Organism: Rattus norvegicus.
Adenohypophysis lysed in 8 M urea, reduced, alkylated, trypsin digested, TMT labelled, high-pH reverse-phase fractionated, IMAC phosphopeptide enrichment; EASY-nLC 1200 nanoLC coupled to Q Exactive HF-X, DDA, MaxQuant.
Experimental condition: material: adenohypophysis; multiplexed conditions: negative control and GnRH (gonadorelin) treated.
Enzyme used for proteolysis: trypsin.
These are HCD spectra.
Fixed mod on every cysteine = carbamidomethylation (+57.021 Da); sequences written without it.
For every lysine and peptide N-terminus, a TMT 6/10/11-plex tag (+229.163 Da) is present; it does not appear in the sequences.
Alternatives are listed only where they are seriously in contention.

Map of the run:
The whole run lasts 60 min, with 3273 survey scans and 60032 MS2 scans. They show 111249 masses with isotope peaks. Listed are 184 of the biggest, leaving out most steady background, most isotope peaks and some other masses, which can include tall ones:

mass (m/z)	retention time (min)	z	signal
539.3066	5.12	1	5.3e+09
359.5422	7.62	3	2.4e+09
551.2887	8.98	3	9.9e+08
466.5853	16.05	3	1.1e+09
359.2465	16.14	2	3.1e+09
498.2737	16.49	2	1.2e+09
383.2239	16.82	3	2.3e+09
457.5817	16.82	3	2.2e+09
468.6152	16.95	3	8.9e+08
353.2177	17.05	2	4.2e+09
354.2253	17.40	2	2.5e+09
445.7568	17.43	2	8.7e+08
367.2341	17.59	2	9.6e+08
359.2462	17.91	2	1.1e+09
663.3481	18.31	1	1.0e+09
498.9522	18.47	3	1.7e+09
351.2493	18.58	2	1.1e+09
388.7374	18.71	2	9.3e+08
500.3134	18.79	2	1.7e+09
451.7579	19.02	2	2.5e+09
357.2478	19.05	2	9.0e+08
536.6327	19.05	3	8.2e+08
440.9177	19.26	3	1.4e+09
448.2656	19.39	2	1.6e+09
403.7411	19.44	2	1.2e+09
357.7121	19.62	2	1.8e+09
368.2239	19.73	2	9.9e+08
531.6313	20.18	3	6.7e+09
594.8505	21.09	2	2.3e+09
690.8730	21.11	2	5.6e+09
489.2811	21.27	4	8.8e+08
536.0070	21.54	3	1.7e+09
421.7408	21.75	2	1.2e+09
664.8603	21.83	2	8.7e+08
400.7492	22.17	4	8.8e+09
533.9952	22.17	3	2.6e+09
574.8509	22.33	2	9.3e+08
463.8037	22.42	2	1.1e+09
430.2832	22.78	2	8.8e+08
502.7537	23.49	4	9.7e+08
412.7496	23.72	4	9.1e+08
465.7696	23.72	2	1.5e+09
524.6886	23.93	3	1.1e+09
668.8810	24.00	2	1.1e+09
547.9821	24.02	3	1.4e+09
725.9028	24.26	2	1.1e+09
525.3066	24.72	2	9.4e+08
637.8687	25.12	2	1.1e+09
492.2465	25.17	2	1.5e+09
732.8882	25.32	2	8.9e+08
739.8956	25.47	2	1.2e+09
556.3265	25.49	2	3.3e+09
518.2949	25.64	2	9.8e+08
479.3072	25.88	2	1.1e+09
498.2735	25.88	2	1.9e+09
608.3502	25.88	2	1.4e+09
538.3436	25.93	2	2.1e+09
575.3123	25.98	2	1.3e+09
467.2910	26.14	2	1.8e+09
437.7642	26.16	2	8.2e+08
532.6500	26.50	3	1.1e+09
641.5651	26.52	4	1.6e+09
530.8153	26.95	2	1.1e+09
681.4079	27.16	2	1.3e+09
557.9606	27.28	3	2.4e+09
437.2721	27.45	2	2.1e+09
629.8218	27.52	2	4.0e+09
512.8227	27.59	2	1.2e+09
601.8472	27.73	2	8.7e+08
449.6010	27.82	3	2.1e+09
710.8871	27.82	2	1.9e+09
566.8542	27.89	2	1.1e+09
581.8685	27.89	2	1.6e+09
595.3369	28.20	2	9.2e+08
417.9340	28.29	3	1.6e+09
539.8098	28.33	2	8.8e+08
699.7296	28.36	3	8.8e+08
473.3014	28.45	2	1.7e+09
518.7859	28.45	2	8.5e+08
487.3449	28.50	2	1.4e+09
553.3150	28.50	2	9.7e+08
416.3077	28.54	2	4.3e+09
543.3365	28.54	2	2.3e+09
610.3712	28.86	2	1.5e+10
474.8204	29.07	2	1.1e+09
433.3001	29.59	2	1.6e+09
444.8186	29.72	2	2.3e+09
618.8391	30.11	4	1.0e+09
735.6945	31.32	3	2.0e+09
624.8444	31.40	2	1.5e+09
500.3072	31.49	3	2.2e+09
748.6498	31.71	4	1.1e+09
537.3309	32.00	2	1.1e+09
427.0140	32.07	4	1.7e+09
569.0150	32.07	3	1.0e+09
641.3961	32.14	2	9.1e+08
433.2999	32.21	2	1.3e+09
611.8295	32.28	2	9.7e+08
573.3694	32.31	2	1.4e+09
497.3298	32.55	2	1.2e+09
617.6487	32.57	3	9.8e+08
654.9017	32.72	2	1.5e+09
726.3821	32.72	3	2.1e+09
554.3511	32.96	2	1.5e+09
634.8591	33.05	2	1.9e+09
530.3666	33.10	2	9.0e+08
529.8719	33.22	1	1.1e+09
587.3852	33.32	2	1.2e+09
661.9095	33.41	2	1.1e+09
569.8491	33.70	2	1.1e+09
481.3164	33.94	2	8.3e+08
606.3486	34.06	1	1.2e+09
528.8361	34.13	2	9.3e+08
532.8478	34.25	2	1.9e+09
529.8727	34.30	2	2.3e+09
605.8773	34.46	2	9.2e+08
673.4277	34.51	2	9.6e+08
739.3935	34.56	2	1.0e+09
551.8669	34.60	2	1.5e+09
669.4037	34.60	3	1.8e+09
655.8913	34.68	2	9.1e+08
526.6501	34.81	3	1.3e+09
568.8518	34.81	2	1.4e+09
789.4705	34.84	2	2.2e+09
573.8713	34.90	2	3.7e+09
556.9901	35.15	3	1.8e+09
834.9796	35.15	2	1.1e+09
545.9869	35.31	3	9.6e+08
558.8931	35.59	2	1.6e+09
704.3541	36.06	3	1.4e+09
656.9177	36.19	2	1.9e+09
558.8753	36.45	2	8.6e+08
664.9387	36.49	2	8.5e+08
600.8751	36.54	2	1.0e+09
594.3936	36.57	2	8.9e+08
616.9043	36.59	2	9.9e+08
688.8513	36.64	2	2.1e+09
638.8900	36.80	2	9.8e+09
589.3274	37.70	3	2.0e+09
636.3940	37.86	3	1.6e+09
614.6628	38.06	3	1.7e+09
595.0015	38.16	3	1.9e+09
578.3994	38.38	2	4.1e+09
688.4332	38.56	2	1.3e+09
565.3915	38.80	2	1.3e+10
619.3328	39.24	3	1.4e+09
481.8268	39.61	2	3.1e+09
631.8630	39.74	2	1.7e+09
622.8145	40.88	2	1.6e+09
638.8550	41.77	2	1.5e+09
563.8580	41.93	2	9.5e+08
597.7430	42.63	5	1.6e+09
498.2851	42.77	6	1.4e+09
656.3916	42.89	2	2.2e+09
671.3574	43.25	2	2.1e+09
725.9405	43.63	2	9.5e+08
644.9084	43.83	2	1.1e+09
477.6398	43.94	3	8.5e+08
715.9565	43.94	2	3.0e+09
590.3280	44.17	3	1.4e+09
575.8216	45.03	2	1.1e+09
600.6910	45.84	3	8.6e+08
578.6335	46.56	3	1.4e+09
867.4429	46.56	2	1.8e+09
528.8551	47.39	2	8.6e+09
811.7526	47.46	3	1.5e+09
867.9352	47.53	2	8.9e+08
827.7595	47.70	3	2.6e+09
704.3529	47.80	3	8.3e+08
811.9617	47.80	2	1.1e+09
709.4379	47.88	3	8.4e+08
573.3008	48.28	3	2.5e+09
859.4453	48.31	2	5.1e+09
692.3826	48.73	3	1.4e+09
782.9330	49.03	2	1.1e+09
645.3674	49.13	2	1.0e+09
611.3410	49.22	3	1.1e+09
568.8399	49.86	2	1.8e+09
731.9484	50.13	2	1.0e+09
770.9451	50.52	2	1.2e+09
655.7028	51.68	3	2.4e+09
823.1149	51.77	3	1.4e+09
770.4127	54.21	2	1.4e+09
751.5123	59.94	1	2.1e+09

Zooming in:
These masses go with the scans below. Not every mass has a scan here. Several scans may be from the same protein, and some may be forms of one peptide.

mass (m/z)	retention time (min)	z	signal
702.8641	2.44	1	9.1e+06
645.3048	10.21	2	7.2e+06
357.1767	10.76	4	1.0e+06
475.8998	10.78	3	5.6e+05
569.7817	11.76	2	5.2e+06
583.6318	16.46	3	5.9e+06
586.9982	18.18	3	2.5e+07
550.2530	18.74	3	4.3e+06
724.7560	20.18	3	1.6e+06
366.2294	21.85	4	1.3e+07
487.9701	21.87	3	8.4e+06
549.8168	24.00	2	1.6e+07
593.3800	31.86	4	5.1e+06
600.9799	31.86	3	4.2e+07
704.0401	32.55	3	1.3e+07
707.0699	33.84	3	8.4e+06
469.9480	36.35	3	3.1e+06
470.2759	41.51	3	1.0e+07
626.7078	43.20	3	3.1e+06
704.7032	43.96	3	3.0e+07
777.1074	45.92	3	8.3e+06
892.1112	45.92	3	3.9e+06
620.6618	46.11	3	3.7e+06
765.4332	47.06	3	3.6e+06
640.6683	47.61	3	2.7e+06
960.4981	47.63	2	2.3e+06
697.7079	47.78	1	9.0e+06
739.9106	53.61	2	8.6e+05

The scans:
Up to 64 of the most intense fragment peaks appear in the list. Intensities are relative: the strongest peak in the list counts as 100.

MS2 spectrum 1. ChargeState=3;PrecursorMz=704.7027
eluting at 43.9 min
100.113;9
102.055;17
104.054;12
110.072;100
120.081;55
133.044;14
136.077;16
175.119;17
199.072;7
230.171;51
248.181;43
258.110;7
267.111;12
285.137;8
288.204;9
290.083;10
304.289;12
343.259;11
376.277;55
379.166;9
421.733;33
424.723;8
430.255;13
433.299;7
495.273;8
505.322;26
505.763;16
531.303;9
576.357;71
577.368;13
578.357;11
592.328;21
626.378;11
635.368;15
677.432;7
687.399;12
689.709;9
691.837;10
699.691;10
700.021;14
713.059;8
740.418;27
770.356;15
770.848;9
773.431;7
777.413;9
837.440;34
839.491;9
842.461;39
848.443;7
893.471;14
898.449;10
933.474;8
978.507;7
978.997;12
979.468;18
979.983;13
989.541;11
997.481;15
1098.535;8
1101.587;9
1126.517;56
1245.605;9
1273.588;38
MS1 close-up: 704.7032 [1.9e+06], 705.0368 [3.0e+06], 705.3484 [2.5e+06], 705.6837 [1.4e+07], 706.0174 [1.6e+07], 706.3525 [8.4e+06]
Shortlist: {"AEPVNVFDIDAHTGEIR": "99%"}
Explained peaks: y1 175.119, y2 288.204, y8 898.449, b2 430.255, b4 626.378, b5 740.418, b6 839.491, b8 1101.587, b14++ 848.443, immonium E 102.055, immonium H 110.072, immonium F 120.081, tag ion 230.171
Probable co-eluting peptide: LYEAMCEFHEAEK/3 at m/z 705.68, with y1 376.277, y2 505.322, y3 576.357, b3 635.368, y5 842.461, y6 989.541, b6 997.481, b7 1126.517, b8 1273.588

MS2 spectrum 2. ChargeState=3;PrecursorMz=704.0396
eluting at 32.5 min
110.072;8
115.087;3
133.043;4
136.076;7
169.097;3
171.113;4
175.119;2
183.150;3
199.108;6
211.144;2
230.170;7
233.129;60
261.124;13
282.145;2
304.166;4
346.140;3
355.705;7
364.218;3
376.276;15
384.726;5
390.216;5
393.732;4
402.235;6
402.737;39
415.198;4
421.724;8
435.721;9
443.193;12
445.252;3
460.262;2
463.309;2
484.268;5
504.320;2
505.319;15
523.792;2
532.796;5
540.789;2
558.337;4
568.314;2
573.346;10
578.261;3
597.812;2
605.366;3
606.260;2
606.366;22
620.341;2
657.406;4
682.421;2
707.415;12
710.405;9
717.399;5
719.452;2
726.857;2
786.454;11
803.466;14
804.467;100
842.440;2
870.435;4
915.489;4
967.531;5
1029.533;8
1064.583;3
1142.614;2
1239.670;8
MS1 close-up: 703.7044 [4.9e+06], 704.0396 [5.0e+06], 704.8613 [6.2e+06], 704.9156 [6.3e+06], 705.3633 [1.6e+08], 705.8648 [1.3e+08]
Shortlist: {"ETLHCPLNEEVIAQAR picked at isotope +1": "99%"}
Explained peaks: y1 175.119, y4 445.252, y5 558.337, y6 657.406, y7 786.454, y7++ 393.732, y8 915.489, y9 1029.533, y10 1142.614, y11 1239.670, y11++ 620.341, b2 460.262, b3 573.346, b4 710.405, b4++ 355.705, b5 870.435, b5++ 435.721, b7++ 540.789, b8++ 597.812, b10++ 726.857, y7-H2O++ 384.726, a5 842.440, immonium H 110.072, immonium C(cam) 133.043, tag ion 230.170

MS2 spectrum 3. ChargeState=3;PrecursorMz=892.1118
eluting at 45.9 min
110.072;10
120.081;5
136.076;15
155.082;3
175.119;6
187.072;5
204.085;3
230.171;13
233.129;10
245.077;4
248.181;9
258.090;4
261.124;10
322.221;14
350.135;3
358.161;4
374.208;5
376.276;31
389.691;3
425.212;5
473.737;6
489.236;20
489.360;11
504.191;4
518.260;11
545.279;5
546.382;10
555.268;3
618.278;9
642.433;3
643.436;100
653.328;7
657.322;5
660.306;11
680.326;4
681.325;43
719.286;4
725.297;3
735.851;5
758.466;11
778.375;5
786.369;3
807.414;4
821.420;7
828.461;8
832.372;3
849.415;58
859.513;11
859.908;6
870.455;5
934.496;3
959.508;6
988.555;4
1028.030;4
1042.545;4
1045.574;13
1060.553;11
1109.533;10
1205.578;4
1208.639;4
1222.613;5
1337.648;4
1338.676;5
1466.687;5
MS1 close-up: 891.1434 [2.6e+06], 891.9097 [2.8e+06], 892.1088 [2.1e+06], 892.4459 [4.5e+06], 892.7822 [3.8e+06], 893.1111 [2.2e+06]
Shortlist: {"GCAYPAPYLDEYGETDPGLK": "99%"}
Explained peaks: y1 376.276, y2 489.360, y3 546.382, y4 643.436, y4++ 322.221, y5 758.466, y6 859.513, y7 988.555, y8 1045.574, y9 1208.639, b3 518.260, b4 681.325, b5 778.375, b6 849.415, b8 1109.533, b9 1222.613, b10 1337.648, b11 1466.687, a4 653.328, a6 821.420, internal PG 155.082, internal GE 187.072, internal YP-CO 233.129, internal DE 245.077, internal YP 261.124, internal EYG 350.135, internal LDE 358.161, internal PYL 374.208, internal PYLD 489.236, internal PYLDE 618.278, internal PAPYLD 657.322, immonium Y 136.076, tag ion 230.171

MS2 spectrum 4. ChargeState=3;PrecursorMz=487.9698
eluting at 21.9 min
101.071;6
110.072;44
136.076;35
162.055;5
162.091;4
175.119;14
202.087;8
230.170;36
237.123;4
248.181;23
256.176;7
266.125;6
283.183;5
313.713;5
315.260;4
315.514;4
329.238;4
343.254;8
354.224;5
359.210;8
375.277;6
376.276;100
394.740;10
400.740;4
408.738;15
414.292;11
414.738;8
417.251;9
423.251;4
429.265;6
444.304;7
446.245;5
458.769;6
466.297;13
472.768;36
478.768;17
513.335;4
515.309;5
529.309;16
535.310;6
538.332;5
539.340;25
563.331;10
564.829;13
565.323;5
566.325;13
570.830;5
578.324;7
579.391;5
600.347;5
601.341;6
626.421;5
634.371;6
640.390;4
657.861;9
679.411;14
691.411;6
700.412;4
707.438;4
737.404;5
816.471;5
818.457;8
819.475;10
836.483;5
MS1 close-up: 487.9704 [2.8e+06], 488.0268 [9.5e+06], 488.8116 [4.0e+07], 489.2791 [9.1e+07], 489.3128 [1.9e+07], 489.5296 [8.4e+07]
Shortlist: {"VHLQEHLK": "99%"}
Explained peaks: y1 376.276, y3 626.421, y3++ 313.713, b1 329.238, b2 466.297, b4 707.438, b4++ 354.224, b5 836.483, immonium Q 101.071, immonium H 110.072, tag ion 230.170

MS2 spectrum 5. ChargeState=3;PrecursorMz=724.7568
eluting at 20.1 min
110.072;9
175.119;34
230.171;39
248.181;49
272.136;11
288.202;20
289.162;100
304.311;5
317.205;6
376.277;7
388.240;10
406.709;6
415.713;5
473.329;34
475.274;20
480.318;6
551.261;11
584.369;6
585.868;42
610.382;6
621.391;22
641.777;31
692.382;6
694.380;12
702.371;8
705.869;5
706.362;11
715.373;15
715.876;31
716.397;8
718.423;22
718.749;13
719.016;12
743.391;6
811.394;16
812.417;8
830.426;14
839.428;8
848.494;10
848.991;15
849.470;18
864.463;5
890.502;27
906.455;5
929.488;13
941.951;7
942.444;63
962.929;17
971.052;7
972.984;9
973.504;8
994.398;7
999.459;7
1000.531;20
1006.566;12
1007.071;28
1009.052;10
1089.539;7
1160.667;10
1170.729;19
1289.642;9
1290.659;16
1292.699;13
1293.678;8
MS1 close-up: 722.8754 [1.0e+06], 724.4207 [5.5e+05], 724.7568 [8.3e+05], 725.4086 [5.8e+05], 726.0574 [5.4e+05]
Shortlist: {"SASPGNSVAPNKEPK picked at isotope +2": "99%"}
Explained peaks: y1 376.277, y2 473.329, y4++ 480.318, y6 1170.729, y6++ 585.868, y7++ 621.391, y12++ 848.494, b1 317.205, b2 388.240, b3 475.274, b6 743.391, b7 830.426, b8 929.488, b9 1000.531, b13++ 849.470, y3-H2O 584.369, b7-H2O 812.417, parent-NH3+++ 718.423, tag ion 230.171, y12++ isotope 848.991

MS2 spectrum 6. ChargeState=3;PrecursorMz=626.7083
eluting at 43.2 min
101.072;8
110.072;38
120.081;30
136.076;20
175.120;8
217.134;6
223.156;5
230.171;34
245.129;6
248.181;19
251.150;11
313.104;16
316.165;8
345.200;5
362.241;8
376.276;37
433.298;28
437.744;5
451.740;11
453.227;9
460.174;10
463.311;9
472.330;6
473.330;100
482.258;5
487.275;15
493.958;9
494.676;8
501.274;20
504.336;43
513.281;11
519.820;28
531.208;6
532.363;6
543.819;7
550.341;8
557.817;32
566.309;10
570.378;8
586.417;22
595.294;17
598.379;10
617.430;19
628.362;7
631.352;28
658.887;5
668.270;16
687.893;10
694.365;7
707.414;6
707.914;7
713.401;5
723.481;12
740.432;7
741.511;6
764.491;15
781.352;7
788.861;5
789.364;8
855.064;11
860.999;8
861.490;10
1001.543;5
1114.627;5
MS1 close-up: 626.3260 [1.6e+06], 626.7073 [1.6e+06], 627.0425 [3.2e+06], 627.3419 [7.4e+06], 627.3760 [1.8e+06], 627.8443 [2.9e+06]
Shortlist: {"VRECQVLFLAGK": "99%"}
Explained peaks: y1 376.276, y2 433.298, y3 504.336, y5 764.491, b5++ 451.740, b6 1001.543, b6++ 501.274, b7 1114.627, b7++ 557.817, b8++ 631.352, b9++ 687.893, immonium Q 101.072, immonium F 120.081, tag ion 230.171

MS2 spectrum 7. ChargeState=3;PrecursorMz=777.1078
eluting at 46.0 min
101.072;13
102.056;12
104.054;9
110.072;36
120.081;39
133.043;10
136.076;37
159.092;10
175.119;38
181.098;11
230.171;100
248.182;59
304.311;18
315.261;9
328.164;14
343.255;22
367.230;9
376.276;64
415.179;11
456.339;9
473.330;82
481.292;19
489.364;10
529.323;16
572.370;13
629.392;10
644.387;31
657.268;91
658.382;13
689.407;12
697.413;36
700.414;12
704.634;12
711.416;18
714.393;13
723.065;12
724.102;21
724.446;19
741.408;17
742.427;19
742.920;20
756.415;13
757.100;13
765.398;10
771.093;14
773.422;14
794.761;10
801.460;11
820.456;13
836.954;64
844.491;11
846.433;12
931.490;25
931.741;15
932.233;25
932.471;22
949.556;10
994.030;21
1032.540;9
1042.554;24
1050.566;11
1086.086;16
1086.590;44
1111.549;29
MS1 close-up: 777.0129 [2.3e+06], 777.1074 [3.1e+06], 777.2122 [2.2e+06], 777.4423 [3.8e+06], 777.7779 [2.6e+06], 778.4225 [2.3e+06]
Shortlist: {"ILSEEEKPVFGPLPCR": "99%"}
Explained peaks: y1 175.119, y7 846.433, y9 1042.554, y10++ 700.414, y15++ 994.030, b1 343.255, b2 456.339, b5 801.460, b7++ 644.387, b11++ 844.491, b13++ 949.556, y3-NH3 415.179, y11-NH3++ 756.415, y12-H2O++ 820.456, a1 315.261, immonium E 102.056, immonium F 120.081, immonium C(cam) 133.043, tag ion 230.171

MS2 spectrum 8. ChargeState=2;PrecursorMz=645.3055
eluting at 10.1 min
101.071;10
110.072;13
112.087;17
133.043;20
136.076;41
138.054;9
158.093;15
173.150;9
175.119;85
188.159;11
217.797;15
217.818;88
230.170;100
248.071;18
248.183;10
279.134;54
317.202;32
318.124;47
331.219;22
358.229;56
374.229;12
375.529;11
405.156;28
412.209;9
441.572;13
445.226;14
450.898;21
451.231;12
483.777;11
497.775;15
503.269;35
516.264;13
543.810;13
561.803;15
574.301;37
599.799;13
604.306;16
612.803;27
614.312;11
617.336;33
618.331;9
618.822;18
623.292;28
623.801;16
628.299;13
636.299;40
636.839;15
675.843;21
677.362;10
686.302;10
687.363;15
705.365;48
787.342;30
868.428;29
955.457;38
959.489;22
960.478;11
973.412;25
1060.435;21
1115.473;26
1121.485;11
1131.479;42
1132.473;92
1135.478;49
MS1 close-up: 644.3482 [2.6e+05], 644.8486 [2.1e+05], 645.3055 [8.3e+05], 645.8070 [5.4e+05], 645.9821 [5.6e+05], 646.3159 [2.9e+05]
Shortlist: {"SGETTYSCR": "99%"}
Explained peaks: y1 175.119, y5 686.302, y6 787.342, y8 973.412, b1 317.202, b2 374.229, b3 503.269, b4 604.306, b5 705.365, b6 868.428, b7 955.457, b8 1115.473, y1-NH3 158.093, y2-NH3 318.124, y3-NH3 405.156, b5-H2O 687.363, parent-H2O++ 636.299, immonium R-NH3 112.087, immonium C(cam) 133.043, immonium Y 136.076, tag ion 230.170

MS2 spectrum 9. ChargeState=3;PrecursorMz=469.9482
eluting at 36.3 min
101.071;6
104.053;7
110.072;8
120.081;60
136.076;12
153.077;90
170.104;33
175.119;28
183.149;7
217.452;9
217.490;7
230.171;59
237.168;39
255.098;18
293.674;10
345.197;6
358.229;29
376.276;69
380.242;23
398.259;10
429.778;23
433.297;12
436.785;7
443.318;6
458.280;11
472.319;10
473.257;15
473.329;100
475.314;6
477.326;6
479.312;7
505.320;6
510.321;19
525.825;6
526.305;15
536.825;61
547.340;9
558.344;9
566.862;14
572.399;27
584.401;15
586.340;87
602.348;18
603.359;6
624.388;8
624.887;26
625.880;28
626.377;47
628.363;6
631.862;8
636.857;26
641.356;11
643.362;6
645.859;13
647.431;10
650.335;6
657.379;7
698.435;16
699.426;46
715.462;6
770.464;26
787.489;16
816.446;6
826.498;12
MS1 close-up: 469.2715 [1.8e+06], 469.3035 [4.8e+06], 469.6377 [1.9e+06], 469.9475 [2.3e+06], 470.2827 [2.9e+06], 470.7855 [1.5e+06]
Shortlist: {"ENIFTTPK": "30%"}
Explained peaks: y1 376.276, y2 473.329, y2++ 237.168, b2 473.257, b3 586.340, b5-H2O 816.446, a3 558.344, immonium F 120.081, tag ion 230.171

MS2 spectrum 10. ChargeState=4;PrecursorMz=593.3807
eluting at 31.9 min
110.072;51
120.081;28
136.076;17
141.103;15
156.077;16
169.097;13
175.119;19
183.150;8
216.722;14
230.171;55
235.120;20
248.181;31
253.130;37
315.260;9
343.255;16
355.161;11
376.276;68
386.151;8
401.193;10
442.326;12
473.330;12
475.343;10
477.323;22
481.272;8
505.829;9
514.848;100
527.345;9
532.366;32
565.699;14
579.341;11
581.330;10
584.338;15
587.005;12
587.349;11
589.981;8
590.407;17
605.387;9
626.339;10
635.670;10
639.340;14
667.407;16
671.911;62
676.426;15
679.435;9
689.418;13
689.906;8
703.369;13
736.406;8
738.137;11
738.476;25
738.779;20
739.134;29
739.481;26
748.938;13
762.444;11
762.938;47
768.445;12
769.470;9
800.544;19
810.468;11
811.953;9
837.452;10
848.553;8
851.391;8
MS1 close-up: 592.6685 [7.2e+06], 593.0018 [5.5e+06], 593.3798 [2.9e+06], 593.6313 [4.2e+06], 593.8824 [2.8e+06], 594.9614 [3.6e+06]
Shortlist: {"IVYAPPKDPTKPK": "99%"}
Explained peaks: y1 376.276, y2 473.330, y5++ 514.848, y9+++ 565.699, b1 343.255, b2 442.326, b3 605.387, b4 676.426, b8++ 671.911, b10-NH3++ 762.444, a1 315.260, internal PKDPT 768.445, immonium Y 136.076, tag ion 230.171

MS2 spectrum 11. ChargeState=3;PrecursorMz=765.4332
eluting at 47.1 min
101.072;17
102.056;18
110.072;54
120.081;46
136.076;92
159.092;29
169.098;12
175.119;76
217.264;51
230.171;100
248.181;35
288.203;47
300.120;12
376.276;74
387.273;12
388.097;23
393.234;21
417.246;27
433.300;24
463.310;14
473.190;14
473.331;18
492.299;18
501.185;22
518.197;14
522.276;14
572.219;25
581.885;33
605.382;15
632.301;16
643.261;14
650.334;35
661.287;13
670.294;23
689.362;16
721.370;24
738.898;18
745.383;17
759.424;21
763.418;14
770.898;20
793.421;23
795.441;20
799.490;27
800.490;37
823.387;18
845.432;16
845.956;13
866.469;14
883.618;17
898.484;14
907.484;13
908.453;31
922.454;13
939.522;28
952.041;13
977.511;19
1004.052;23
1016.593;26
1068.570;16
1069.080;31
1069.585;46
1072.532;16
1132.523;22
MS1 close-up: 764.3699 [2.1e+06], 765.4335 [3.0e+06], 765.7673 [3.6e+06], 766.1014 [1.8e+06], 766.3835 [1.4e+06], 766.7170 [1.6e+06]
Shortlist: {"YVLISKPTEWSDELR": "99%"}
Explained peaks: y1 175.119, y2 288.203, y3 417.246, y9 1132.523, b1 393.234, b2 492.299, b3 605.382, b6++ 581.885, b12++ 939.522, b13++ 1004.052, parent-H2O+++ 759.424, immonium E 102.056, immonium Y 136.076, immonium W 159.092, tag ion 230.171
Probable co-eluting peptide: EYQLNDSAAYYLNDLDR/3 at m/z 764.71, with b2 522.276, y5 632.301, b3 650.334, y6 745.383, b4 763.418, y7 908.453

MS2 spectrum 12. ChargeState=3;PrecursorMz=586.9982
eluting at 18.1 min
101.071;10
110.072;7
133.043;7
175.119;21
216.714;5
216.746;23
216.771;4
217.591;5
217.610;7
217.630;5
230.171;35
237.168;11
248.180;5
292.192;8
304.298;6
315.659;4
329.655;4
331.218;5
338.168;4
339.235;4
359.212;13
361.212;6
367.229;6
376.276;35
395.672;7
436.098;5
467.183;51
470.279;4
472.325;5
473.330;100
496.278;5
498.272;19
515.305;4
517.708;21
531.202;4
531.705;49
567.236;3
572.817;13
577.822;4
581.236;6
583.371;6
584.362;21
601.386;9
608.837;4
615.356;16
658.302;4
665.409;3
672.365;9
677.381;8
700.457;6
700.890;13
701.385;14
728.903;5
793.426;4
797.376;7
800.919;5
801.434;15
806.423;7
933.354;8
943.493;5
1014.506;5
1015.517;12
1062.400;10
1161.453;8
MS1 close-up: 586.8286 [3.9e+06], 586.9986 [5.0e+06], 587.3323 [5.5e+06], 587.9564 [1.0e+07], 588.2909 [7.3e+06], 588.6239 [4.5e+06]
Shortlist: {"EPSKEDAQLQR": "90%"}
Explained peaks: y1 175.119, y5 615.356, y8++ 608.837, y10++ 700.890, b1 359.212, b5++ 515.305, b6++ 572.817, b8++ 672.365, b9++ 728.903, a1 331.218, immonium Q 101.071, tag ion 230.171
Probable co-eluting peptide: MHCCDEVQPK/3 at m/z 587.96, with y1 376.276, y2 473.330, b2 498.272, y3 601.386, b3 658.302, y4 700.457, b5 933.354, b6 1062.400

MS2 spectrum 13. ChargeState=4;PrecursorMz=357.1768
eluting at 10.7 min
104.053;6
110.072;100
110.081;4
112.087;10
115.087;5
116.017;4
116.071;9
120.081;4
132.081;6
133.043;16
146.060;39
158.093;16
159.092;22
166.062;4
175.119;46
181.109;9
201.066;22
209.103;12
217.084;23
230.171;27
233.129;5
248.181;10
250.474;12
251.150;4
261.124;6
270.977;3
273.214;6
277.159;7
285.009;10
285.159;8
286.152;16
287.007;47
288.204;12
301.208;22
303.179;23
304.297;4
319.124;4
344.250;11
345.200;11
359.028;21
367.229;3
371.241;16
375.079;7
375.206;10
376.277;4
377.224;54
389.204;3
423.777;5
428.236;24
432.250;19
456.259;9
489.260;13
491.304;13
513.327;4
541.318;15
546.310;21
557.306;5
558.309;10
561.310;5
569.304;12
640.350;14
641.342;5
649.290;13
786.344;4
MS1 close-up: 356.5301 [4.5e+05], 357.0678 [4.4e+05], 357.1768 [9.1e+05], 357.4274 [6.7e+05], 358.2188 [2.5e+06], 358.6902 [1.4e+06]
Shortlist: {"AMHAHCWQR": "99%"}
Explained peaks: y1 175.119, y2 303.179, y3 489.260, y4 649.290, y5 786.344, b1 301.208, b2 432.250, b3 569.304, b3++ 285.159, b4 640.350, b5++ 389.204, y1-NH3 158.093, y2-NH3 286.152, a1 273.214, a3 541.318, immonium M 104.053, immonium H 110.072, immonium R-NH3 112.087, immonium C(cam) 133.043, immonium W 159.092, tag ion 230.171

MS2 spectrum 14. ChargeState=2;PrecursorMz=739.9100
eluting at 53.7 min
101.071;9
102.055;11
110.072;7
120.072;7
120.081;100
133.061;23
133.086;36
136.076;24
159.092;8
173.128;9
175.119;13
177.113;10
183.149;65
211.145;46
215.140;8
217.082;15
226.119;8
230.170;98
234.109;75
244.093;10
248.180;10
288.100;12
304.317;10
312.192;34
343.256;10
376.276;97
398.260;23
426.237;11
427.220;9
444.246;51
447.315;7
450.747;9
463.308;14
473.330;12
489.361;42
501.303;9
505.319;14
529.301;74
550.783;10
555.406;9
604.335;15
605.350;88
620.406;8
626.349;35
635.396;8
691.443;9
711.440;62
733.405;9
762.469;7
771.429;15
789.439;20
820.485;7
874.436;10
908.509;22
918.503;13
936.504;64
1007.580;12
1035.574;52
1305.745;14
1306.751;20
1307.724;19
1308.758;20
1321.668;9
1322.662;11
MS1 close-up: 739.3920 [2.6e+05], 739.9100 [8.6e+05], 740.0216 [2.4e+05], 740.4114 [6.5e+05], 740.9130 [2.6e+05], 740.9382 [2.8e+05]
Shortlist: {"FLDPSFVPITN": "99%"}
Explained peaks: y1 133.061, y2 234.109, y4 444.246, b3 605.350, b5 789.439, b6 936.504, b7 1035.574, y2-NH3 217.082, y4-H2O 426.237, y4-NH3 427.220, b5-H2O 771.429, b6-H2O 918.503, a6 908.509, a7 1007.580, internal PIT 312.192, immonium F 120.081, tag ion 230.170

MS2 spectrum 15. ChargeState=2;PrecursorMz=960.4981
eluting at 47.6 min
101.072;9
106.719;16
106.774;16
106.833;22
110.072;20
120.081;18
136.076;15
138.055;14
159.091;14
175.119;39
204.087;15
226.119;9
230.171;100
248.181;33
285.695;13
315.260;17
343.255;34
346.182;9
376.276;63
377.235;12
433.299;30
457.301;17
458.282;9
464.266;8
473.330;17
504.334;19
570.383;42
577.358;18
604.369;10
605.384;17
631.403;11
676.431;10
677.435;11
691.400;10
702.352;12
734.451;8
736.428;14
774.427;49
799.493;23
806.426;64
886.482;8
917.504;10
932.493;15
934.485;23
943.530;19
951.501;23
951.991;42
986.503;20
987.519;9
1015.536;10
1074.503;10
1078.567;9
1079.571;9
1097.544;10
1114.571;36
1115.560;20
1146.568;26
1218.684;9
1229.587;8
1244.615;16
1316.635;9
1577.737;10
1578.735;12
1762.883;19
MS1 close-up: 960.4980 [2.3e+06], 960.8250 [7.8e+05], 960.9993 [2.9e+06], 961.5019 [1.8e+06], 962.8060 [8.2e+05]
Shortlist: {"LNFSDQPDLAQWTR": "99%"}
Explained peaks: y1 175.119, y6 774.427, y8 986.503, y9 1114.571, y10 1229.587, y11 1316.635, y13 1577.737, b1 343.255, b2 457.301, b3 604.369, b4 691.400, b5 806.426, b6 934.485, b8 1146.568, y9-NH3 1097.544, a1 315.260, parent-NH3++ 951.991, immonium Q 101.072, immonium F 120.081, immonium W 159.091, tag ion 230.171, y13 isotope 1578.735

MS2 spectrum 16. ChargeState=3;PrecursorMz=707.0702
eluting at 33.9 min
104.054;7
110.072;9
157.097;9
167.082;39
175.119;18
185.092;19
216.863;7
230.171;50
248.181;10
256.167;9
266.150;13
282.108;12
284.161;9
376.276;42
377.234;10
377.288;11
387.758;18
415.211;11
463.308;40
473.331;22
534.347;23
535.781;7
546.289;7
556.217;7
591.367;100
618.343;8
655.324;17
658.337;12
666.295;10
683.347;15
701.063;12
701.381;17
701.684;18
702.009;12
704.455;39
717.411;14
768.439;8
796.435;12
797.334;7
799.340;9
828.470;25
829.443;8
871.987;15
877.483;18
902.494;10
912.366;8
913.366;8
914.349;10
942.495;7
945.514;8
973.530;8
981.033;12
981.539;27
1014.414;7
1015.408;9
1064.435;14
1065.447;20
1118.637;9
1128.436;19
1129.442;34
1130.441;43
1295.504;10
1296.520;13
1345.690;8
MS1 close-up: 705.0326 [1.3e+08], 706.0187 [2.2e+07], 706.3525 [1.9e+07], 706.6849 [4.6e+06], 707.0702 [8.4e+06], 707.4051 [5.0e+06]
Shortlist: {"FSPGVGQVGATDEIKR": "99%"}
Explained peaks: y1 175.119, y4++ 387.758, y8 1118.637, y14++ 828.470, y15++ 871.987, b1 377.234, b4 618.343, b5 717.411, b7 902.494, b12 1345.690, parent-H2O+++ 701.063, parent-NH3+++ 701.381, tag ion 230.171
Probable co-eluting peptide: MSDSM(+15.99)DTDPSVLGASK/3 at m/z 705.68, with y1 376.276, y2 463.308, y3 534.347, y4 591.367, y5 704.455, b5 797.334, b6 912.366, b8 1128.436

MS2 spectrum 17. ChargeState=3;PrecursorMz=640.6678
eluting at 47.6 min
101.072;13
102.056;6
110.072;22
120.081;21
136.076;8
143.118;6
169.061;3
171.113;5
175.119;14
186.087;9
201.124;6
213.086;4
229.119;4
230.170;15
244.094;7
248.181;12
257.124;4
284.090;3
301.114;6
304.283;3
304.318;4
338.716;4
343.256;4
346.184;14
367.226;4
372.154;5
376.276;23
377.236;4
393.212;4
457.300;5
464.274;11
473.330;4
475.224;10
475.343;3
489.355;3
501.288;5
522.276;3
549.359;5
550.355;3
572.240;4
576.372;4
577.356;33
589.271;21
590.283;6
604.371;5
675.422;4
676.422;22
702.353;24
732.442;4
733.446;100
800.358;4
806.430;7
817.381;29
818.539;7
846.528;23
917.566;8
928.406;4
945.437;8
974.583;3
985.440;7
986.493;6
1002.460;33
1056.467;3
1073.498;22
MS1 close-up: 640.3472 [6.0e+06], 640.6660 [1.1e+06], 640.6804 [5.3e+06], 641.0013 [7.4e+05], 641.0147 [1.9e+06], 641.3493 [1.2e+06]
The same neutral mass as scan 15, at another charge and at about the same time. Recurring here: scan 15's b1, b2, b3, b5 and y1.
Shortlist: {"LNFSDQPDLAQWTR": "90%"}
Explained peaks: y1 175.119, b1 343.256, b2 457.300, b3 604.371, b5 806.430, a3 576.372, immonium Q 101.072, immonium F 120.081, tag ion 230.170

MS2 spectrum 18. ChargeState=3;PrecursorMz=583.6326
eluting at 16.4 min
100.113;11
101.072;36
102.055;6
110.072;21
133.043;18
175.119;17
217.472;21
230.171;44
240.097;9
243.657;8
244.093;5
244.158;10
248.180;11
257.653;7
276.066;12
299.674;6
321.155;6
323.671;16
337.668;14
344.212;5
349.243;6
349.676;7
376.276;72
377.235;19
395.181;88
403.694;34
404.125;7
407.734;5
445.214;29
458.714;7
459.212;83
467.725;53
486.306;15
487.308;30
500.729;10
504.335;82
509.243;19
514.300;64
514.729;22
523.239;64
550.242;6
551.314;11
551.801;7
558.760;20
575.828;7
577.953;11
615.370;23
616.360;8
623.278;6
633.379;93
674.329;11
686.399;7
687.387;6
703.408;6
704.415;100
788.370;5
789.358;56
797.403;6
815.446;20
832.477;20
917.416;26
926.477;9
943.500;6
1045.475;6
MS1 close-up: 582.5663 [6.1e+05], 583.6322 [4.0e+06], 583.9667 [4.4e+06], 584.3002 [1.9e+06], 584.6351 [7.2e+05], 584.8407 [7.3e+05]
Shortlist: {"FHCDQQAEQK": "99%"}
Explained peaks: y1 376.276, y2 504.335, y3 633.379, y4 704.415, y5 832.477, b1 377.235, b2 514.300, b2++ 257.653, b3 674.329, b3++ 337.668, b4 789.358, b4++ 395.181, b5 917.416, b5++ 459.212, b6 1045.475, b6++ 523.239, b7++ 558.760, b8++ 623.278, y2-NH3 487.308, y2-NH3++ 244.158, y3-H2O 615.370, y4-H2O 686.399, y4-NH3 687.387, y5-NH3 815.446, y5-H2O++ 407.734, y6-NH3 943.500, b6-NH3++ 514.729, b7-NH3++ 550.242, a1 349.243, a2 486.306, parent-NH3+++ 577.953, internal DQ 244.093, internal CD 276.066, internal CDQ 404.125, immonium Q 101.072, immonium E 102.055, immonium H 110.072, immonium C(cam) 133.043, tag ion 230.171

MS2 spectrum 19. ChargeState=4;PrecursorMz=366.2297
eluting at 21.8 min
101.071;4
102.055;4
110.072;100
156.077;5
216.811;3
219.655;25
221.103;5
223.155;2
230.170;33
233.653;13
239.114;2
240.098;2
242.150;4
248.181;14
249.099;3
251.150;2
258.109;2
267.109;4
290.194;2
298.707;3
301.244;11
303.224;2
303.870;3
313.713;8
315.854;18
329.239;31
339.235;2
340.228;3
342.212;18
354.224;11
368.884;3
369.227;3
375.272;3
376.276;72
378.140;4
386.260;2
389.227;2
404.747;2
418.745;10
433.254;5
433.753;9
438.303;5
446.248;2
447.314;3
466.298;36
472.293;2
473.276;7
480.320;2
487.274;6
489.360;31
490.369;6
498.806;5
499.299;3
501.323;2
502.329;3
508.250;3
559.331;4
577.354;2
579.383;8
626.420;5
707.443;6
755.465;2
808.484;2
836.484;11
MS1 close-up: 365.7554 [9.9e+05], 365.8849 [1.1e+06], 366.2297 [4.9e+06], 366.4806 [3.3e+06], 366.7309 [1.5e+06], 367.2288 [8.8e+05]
Same neutral mass as scan 4, in a different charge state and at about the same time. The peaks in common include that scan's b1, b2, b4, b4++, b5, y1, y3 and y3++.
Shortlist: {"VHLQEHLK": "99%"}
Explained peaks: y1 376.276, y2 489.360, y3 626.420, y3++ 313.713, y4 755.465, y6++ 498.806, b1 329.239, b2 466.298, b2++ 233.653, b3 579.383, b3++ 290.194, b4 707.443, b4++ 354.224, b5 836.484, b5++ 418.745, b6++ 487.274, y4-H2O++ 369.227, y5-H2O++ 433.254, y5-NH3++ 433.753, a1 301.244, a2 438.303, a5 808.484, internal HL-CO 223.155, internal EH-CO 239.114, internal QE-H2O 240.098, internal LQ 242.150, internal EH-H2O 249.099, internal HL 251.150, internal QE 258.109, internal EH 267.109, internal HLQE 508.250, immonium Q 101.071, immonium E 102.055, immonium H 110.072, tag ion 230.170

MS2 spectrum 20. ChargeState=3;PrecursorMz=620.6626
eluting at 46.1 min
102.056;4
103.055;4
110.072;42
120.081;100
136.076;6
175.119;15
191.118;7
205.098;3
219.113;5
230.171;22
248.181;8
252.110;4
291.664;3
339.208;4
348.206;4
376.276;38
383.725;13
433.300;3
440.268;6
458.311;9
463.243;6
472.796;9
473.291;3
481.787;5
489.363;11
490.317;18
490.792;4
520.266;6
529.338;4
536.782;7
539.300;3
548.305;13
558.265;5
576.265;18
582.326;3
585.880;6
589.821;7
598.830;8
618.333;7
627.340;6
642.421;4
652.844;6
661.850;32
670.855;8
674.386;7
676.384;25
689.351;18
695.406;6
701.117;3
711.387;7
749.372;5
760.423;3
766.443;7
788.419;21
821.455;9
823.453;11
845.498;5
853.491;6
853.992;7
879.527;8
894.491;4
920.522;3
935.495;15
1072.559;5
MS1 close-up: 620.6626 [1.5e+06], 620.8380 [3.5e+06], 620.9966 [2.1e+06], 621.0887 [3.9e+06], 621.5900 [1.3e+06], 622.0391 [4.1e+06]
Shortlist: {"ACDLVHNFTDAVIR": "99%"}
Explained peaks: y1 175.119, y4 458.311, y6 674.386, y7 821.455, y8 935.495, y9 1072.559, y9++ 536.782, b3 576.265, b4 689.351, b5 788.419, b6++ 463.243, b7++ 520.266, a5 760.423, internal HN 252.110, immonium H 110.072, immonium F 120.081, tag ion 230.171
Probable co-eluting peptide: NHTLALTDTGSVFAFGENK/4 at m/z 620.84, with y1 376.276, y2 490.317, b3 582.326, y4 676.384, b4 695.406, b5 766.443, y5 823.453, b6 879.527, y6 894.491

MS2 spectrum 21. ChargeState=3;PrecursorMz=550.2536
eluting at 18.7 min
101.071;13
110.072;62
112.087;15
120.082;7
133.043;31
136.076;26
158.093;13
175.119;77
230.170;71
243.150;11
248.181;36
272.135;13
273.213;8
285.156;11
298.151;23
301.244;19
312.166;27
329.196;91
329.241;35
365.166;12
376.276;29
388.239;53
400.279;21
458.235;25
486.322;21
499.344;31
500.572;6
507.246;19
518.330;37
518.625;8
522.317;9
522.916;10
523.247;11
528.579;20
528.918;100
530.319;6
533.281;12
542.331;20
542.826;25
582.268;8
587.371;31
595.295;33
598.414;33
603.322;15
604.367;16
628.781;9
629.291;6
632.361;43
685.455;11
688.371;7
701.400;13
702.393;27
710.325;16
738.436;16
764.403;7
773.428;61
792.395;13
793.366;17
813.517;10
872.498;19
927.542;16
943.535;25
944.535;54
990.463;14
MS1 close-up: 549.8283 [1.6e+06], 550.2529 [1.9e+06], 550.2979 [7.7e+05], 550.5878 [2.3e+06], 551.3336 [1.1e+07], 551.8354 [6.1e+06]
Shortlist: {"TGPFCM(+15.99)DHEPGR": "99%"}
Explained peaks: y1 175.119, y3 329.196, y4 458.235, y5 595.295, y5++ 298.151, y6 710.325, b2 388.239, b4 632.361, b5 792.395, y1-NH3 158.093, y3-NH3 312.166, b7-CH4SO 990.463, a4 604.367, parent-CH4SO+++ 528.918, immonium H 110.072, immonium R-NH3 112.087, immonium F 120.082, immonium C(cam) 133.043, tag ion 230.170

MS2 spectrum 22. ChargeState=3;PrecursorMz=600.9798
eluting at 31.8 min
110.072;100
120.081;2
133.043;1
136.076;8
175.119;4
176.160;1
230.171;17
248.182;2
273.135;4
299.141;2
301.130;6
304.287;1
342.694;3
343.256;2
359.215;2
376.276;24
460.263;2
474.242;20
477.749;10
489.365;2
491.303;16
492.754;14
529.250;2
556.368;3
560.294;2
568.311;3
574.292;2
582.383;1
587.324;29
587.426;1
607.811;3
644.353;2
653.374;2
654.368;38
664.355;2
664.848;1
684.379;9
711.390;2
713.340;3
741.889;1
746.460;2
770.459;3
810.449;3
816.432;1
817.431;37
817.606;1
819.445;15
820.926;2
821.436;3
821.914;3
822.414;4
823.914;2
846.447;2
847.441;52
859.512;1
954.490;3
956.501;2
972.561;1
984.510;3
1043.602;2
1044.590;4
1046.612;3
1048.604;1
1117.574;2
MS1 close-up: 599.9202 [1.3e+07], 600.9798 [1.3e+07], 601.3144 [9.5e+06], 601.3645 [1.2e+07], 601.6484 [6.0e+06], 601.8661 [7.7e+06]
Shortlist: {"EDLPYHYYDK": "99%"}
Explained peaks: y1 376.276, y2 491.303, y3 654.368, y4 817.431, y5 954.490, y5++ 477.749, y7++ 607.811, y8++ 664.355, b1 359.215, b2 474.242, b3 587.324, b4 684.379, b5 847.441, b6 984.510, b6++ 492.754, b7++ 574.292, b9++ 713.340, a5 819.445, a6 956.501, internal YH-CO 273.135, internal YH 301.130, immonium H 110.072, immonium Y 136.076, tag ion 230.171

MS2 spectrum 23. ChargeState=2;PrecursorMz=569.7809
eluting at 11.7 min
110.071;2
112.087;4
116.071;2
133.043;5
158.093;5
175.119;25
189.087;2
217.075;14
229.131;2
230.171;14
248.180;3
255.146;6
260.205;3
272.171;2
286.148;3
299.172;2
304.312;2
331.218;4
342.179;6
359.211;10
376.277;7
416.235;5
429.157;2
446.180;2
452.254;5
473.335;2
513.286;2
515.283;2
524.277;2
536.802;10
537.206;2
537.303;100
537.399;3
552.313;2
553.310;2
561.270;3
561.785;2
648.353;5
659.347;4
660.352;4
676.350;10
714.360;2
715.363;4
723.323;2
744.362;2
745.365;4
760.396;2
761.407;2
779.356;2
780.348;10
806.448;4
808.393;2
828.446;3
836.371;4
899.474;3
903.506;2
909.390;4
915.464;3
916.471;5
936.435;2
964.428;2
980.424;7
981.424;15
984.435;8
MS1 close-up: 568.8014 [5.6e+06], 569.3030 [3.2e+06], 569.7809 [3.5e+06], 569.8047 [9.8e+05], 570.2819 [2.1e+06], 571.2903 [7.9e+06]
Shortlist: {"EGPYCQR": "99%"}
Explained peaks: y1 175.119, y5 723.323, y6 780.348, b1 359.211, b2 416.235, b3 513.286, b4 676.350, b5 836.371, b6 964.428, y1-NH3 158.093, y2-NH3 286.148, y3-NH3 446.180, a1 331.218, a4 648.353, parent-NH3++ 561.270, immonium R-NH3 112.087, immonium C(cam) 133.043, tag ion 230.171

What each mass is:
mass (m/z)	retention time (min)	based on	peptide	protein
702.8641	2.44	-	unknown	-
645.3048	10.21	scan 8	SGETTYSCR	Ubr1
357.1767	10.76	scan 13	AMHAHCWQR	Ubr2
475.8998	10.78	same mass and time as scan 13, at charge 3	AMHAHCWQR	Ubr2
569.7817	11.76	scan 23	EGPYCQR	Ubr2
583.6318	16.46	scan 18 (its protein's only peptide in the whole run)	FHCDQQAEQK	Cracd (rests on one peptide)
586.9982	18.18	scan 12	EPSKEDAQLQR	Mrpl58
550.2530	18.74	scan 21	TGPFCM(+15.99)DHEPGR	Ubr1
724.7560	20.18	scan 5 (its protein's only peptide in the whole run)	SASPGNSVAPNKEPK picked at isotope +2	Afg3l1 (rests on one peptide)
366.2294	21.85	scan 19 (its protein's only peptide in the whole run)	VHLQEHLK	Mtx3 (rests on one peptide)
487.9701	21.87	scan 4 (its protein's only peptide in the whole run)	VHLQEHLK	Mtx3 (rests on one peptide)
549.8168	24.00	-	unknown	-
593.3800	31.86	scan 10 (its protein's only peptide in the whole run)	IVYAPPKDPTKPK	Abcc1 (rests on one peptide)
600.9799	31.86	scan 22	EDLPYHYYDK	St8sia3
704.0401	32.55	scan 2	ETLHCPLNEEVIAQAR picked at isotope +1	Ubr1
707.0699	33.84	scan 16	FSPGVGQVGATDEIKR	Ubr2
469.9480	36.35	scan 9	ENIFTTPK (only a guess)	St8sia3, if the peptide is right
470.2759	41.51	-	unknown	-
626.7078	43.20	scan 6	VRECQVLFLAGK	Ubr2
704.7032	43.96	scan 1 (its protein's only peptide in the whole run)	AEPVNVFDIDAHTGEIR	Cdhr1 (rests on one peptide)
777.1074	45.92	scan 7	ILSEEEKPVFGPLPCR	Ubr2
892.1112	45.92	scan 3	GCAYPAPYLDEYGETDPGLK	Ubr1
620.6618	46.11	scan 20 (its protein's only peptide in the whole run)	ACDLVHNFTDAVIR	Cyp4f5 (rests on one peptide)
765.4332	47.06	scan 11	YVLISKPTEWSDELR	Ubr2
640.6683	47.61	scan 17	LNFSDQPDLAQWTR	Ubr2
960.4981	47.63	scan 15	LNFSDQPDLAQWTR	Ubr2
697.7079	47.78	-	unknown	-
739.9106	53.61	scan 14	FLDPSFVPITN	St8sia3

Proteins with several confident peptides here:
- Scans 2, 3, 8 and 21: 4 peptides of E3 ubiquitin-protein ligase (Ubr1, D5MTG9). These scans cover residues 105-113, 159-170, 176-191 and 1692-1711 of its 1757 residues.
- Scans 6, 7, 11, 13, 15, 16, 17 and 23: 7 peptides of E3 ubiquitin-protein ligase (Ubr2, D5MTH0). These scans cover residues 159-165, 483-497, 765-780, 1171-1179, 1235-1248, 1346-1361 and 1676-1687 of its 1755 residues.
- Scans 14 and 22: 2 peptides of ST8 alpha-N-acetyl-neuraminide alpha-2,8-sialyltransferase 3 (St8sia3, G3V8D0). These scans cover residues 67-77 and 332-341 of its 380 residues. Scan 9 may belong here too.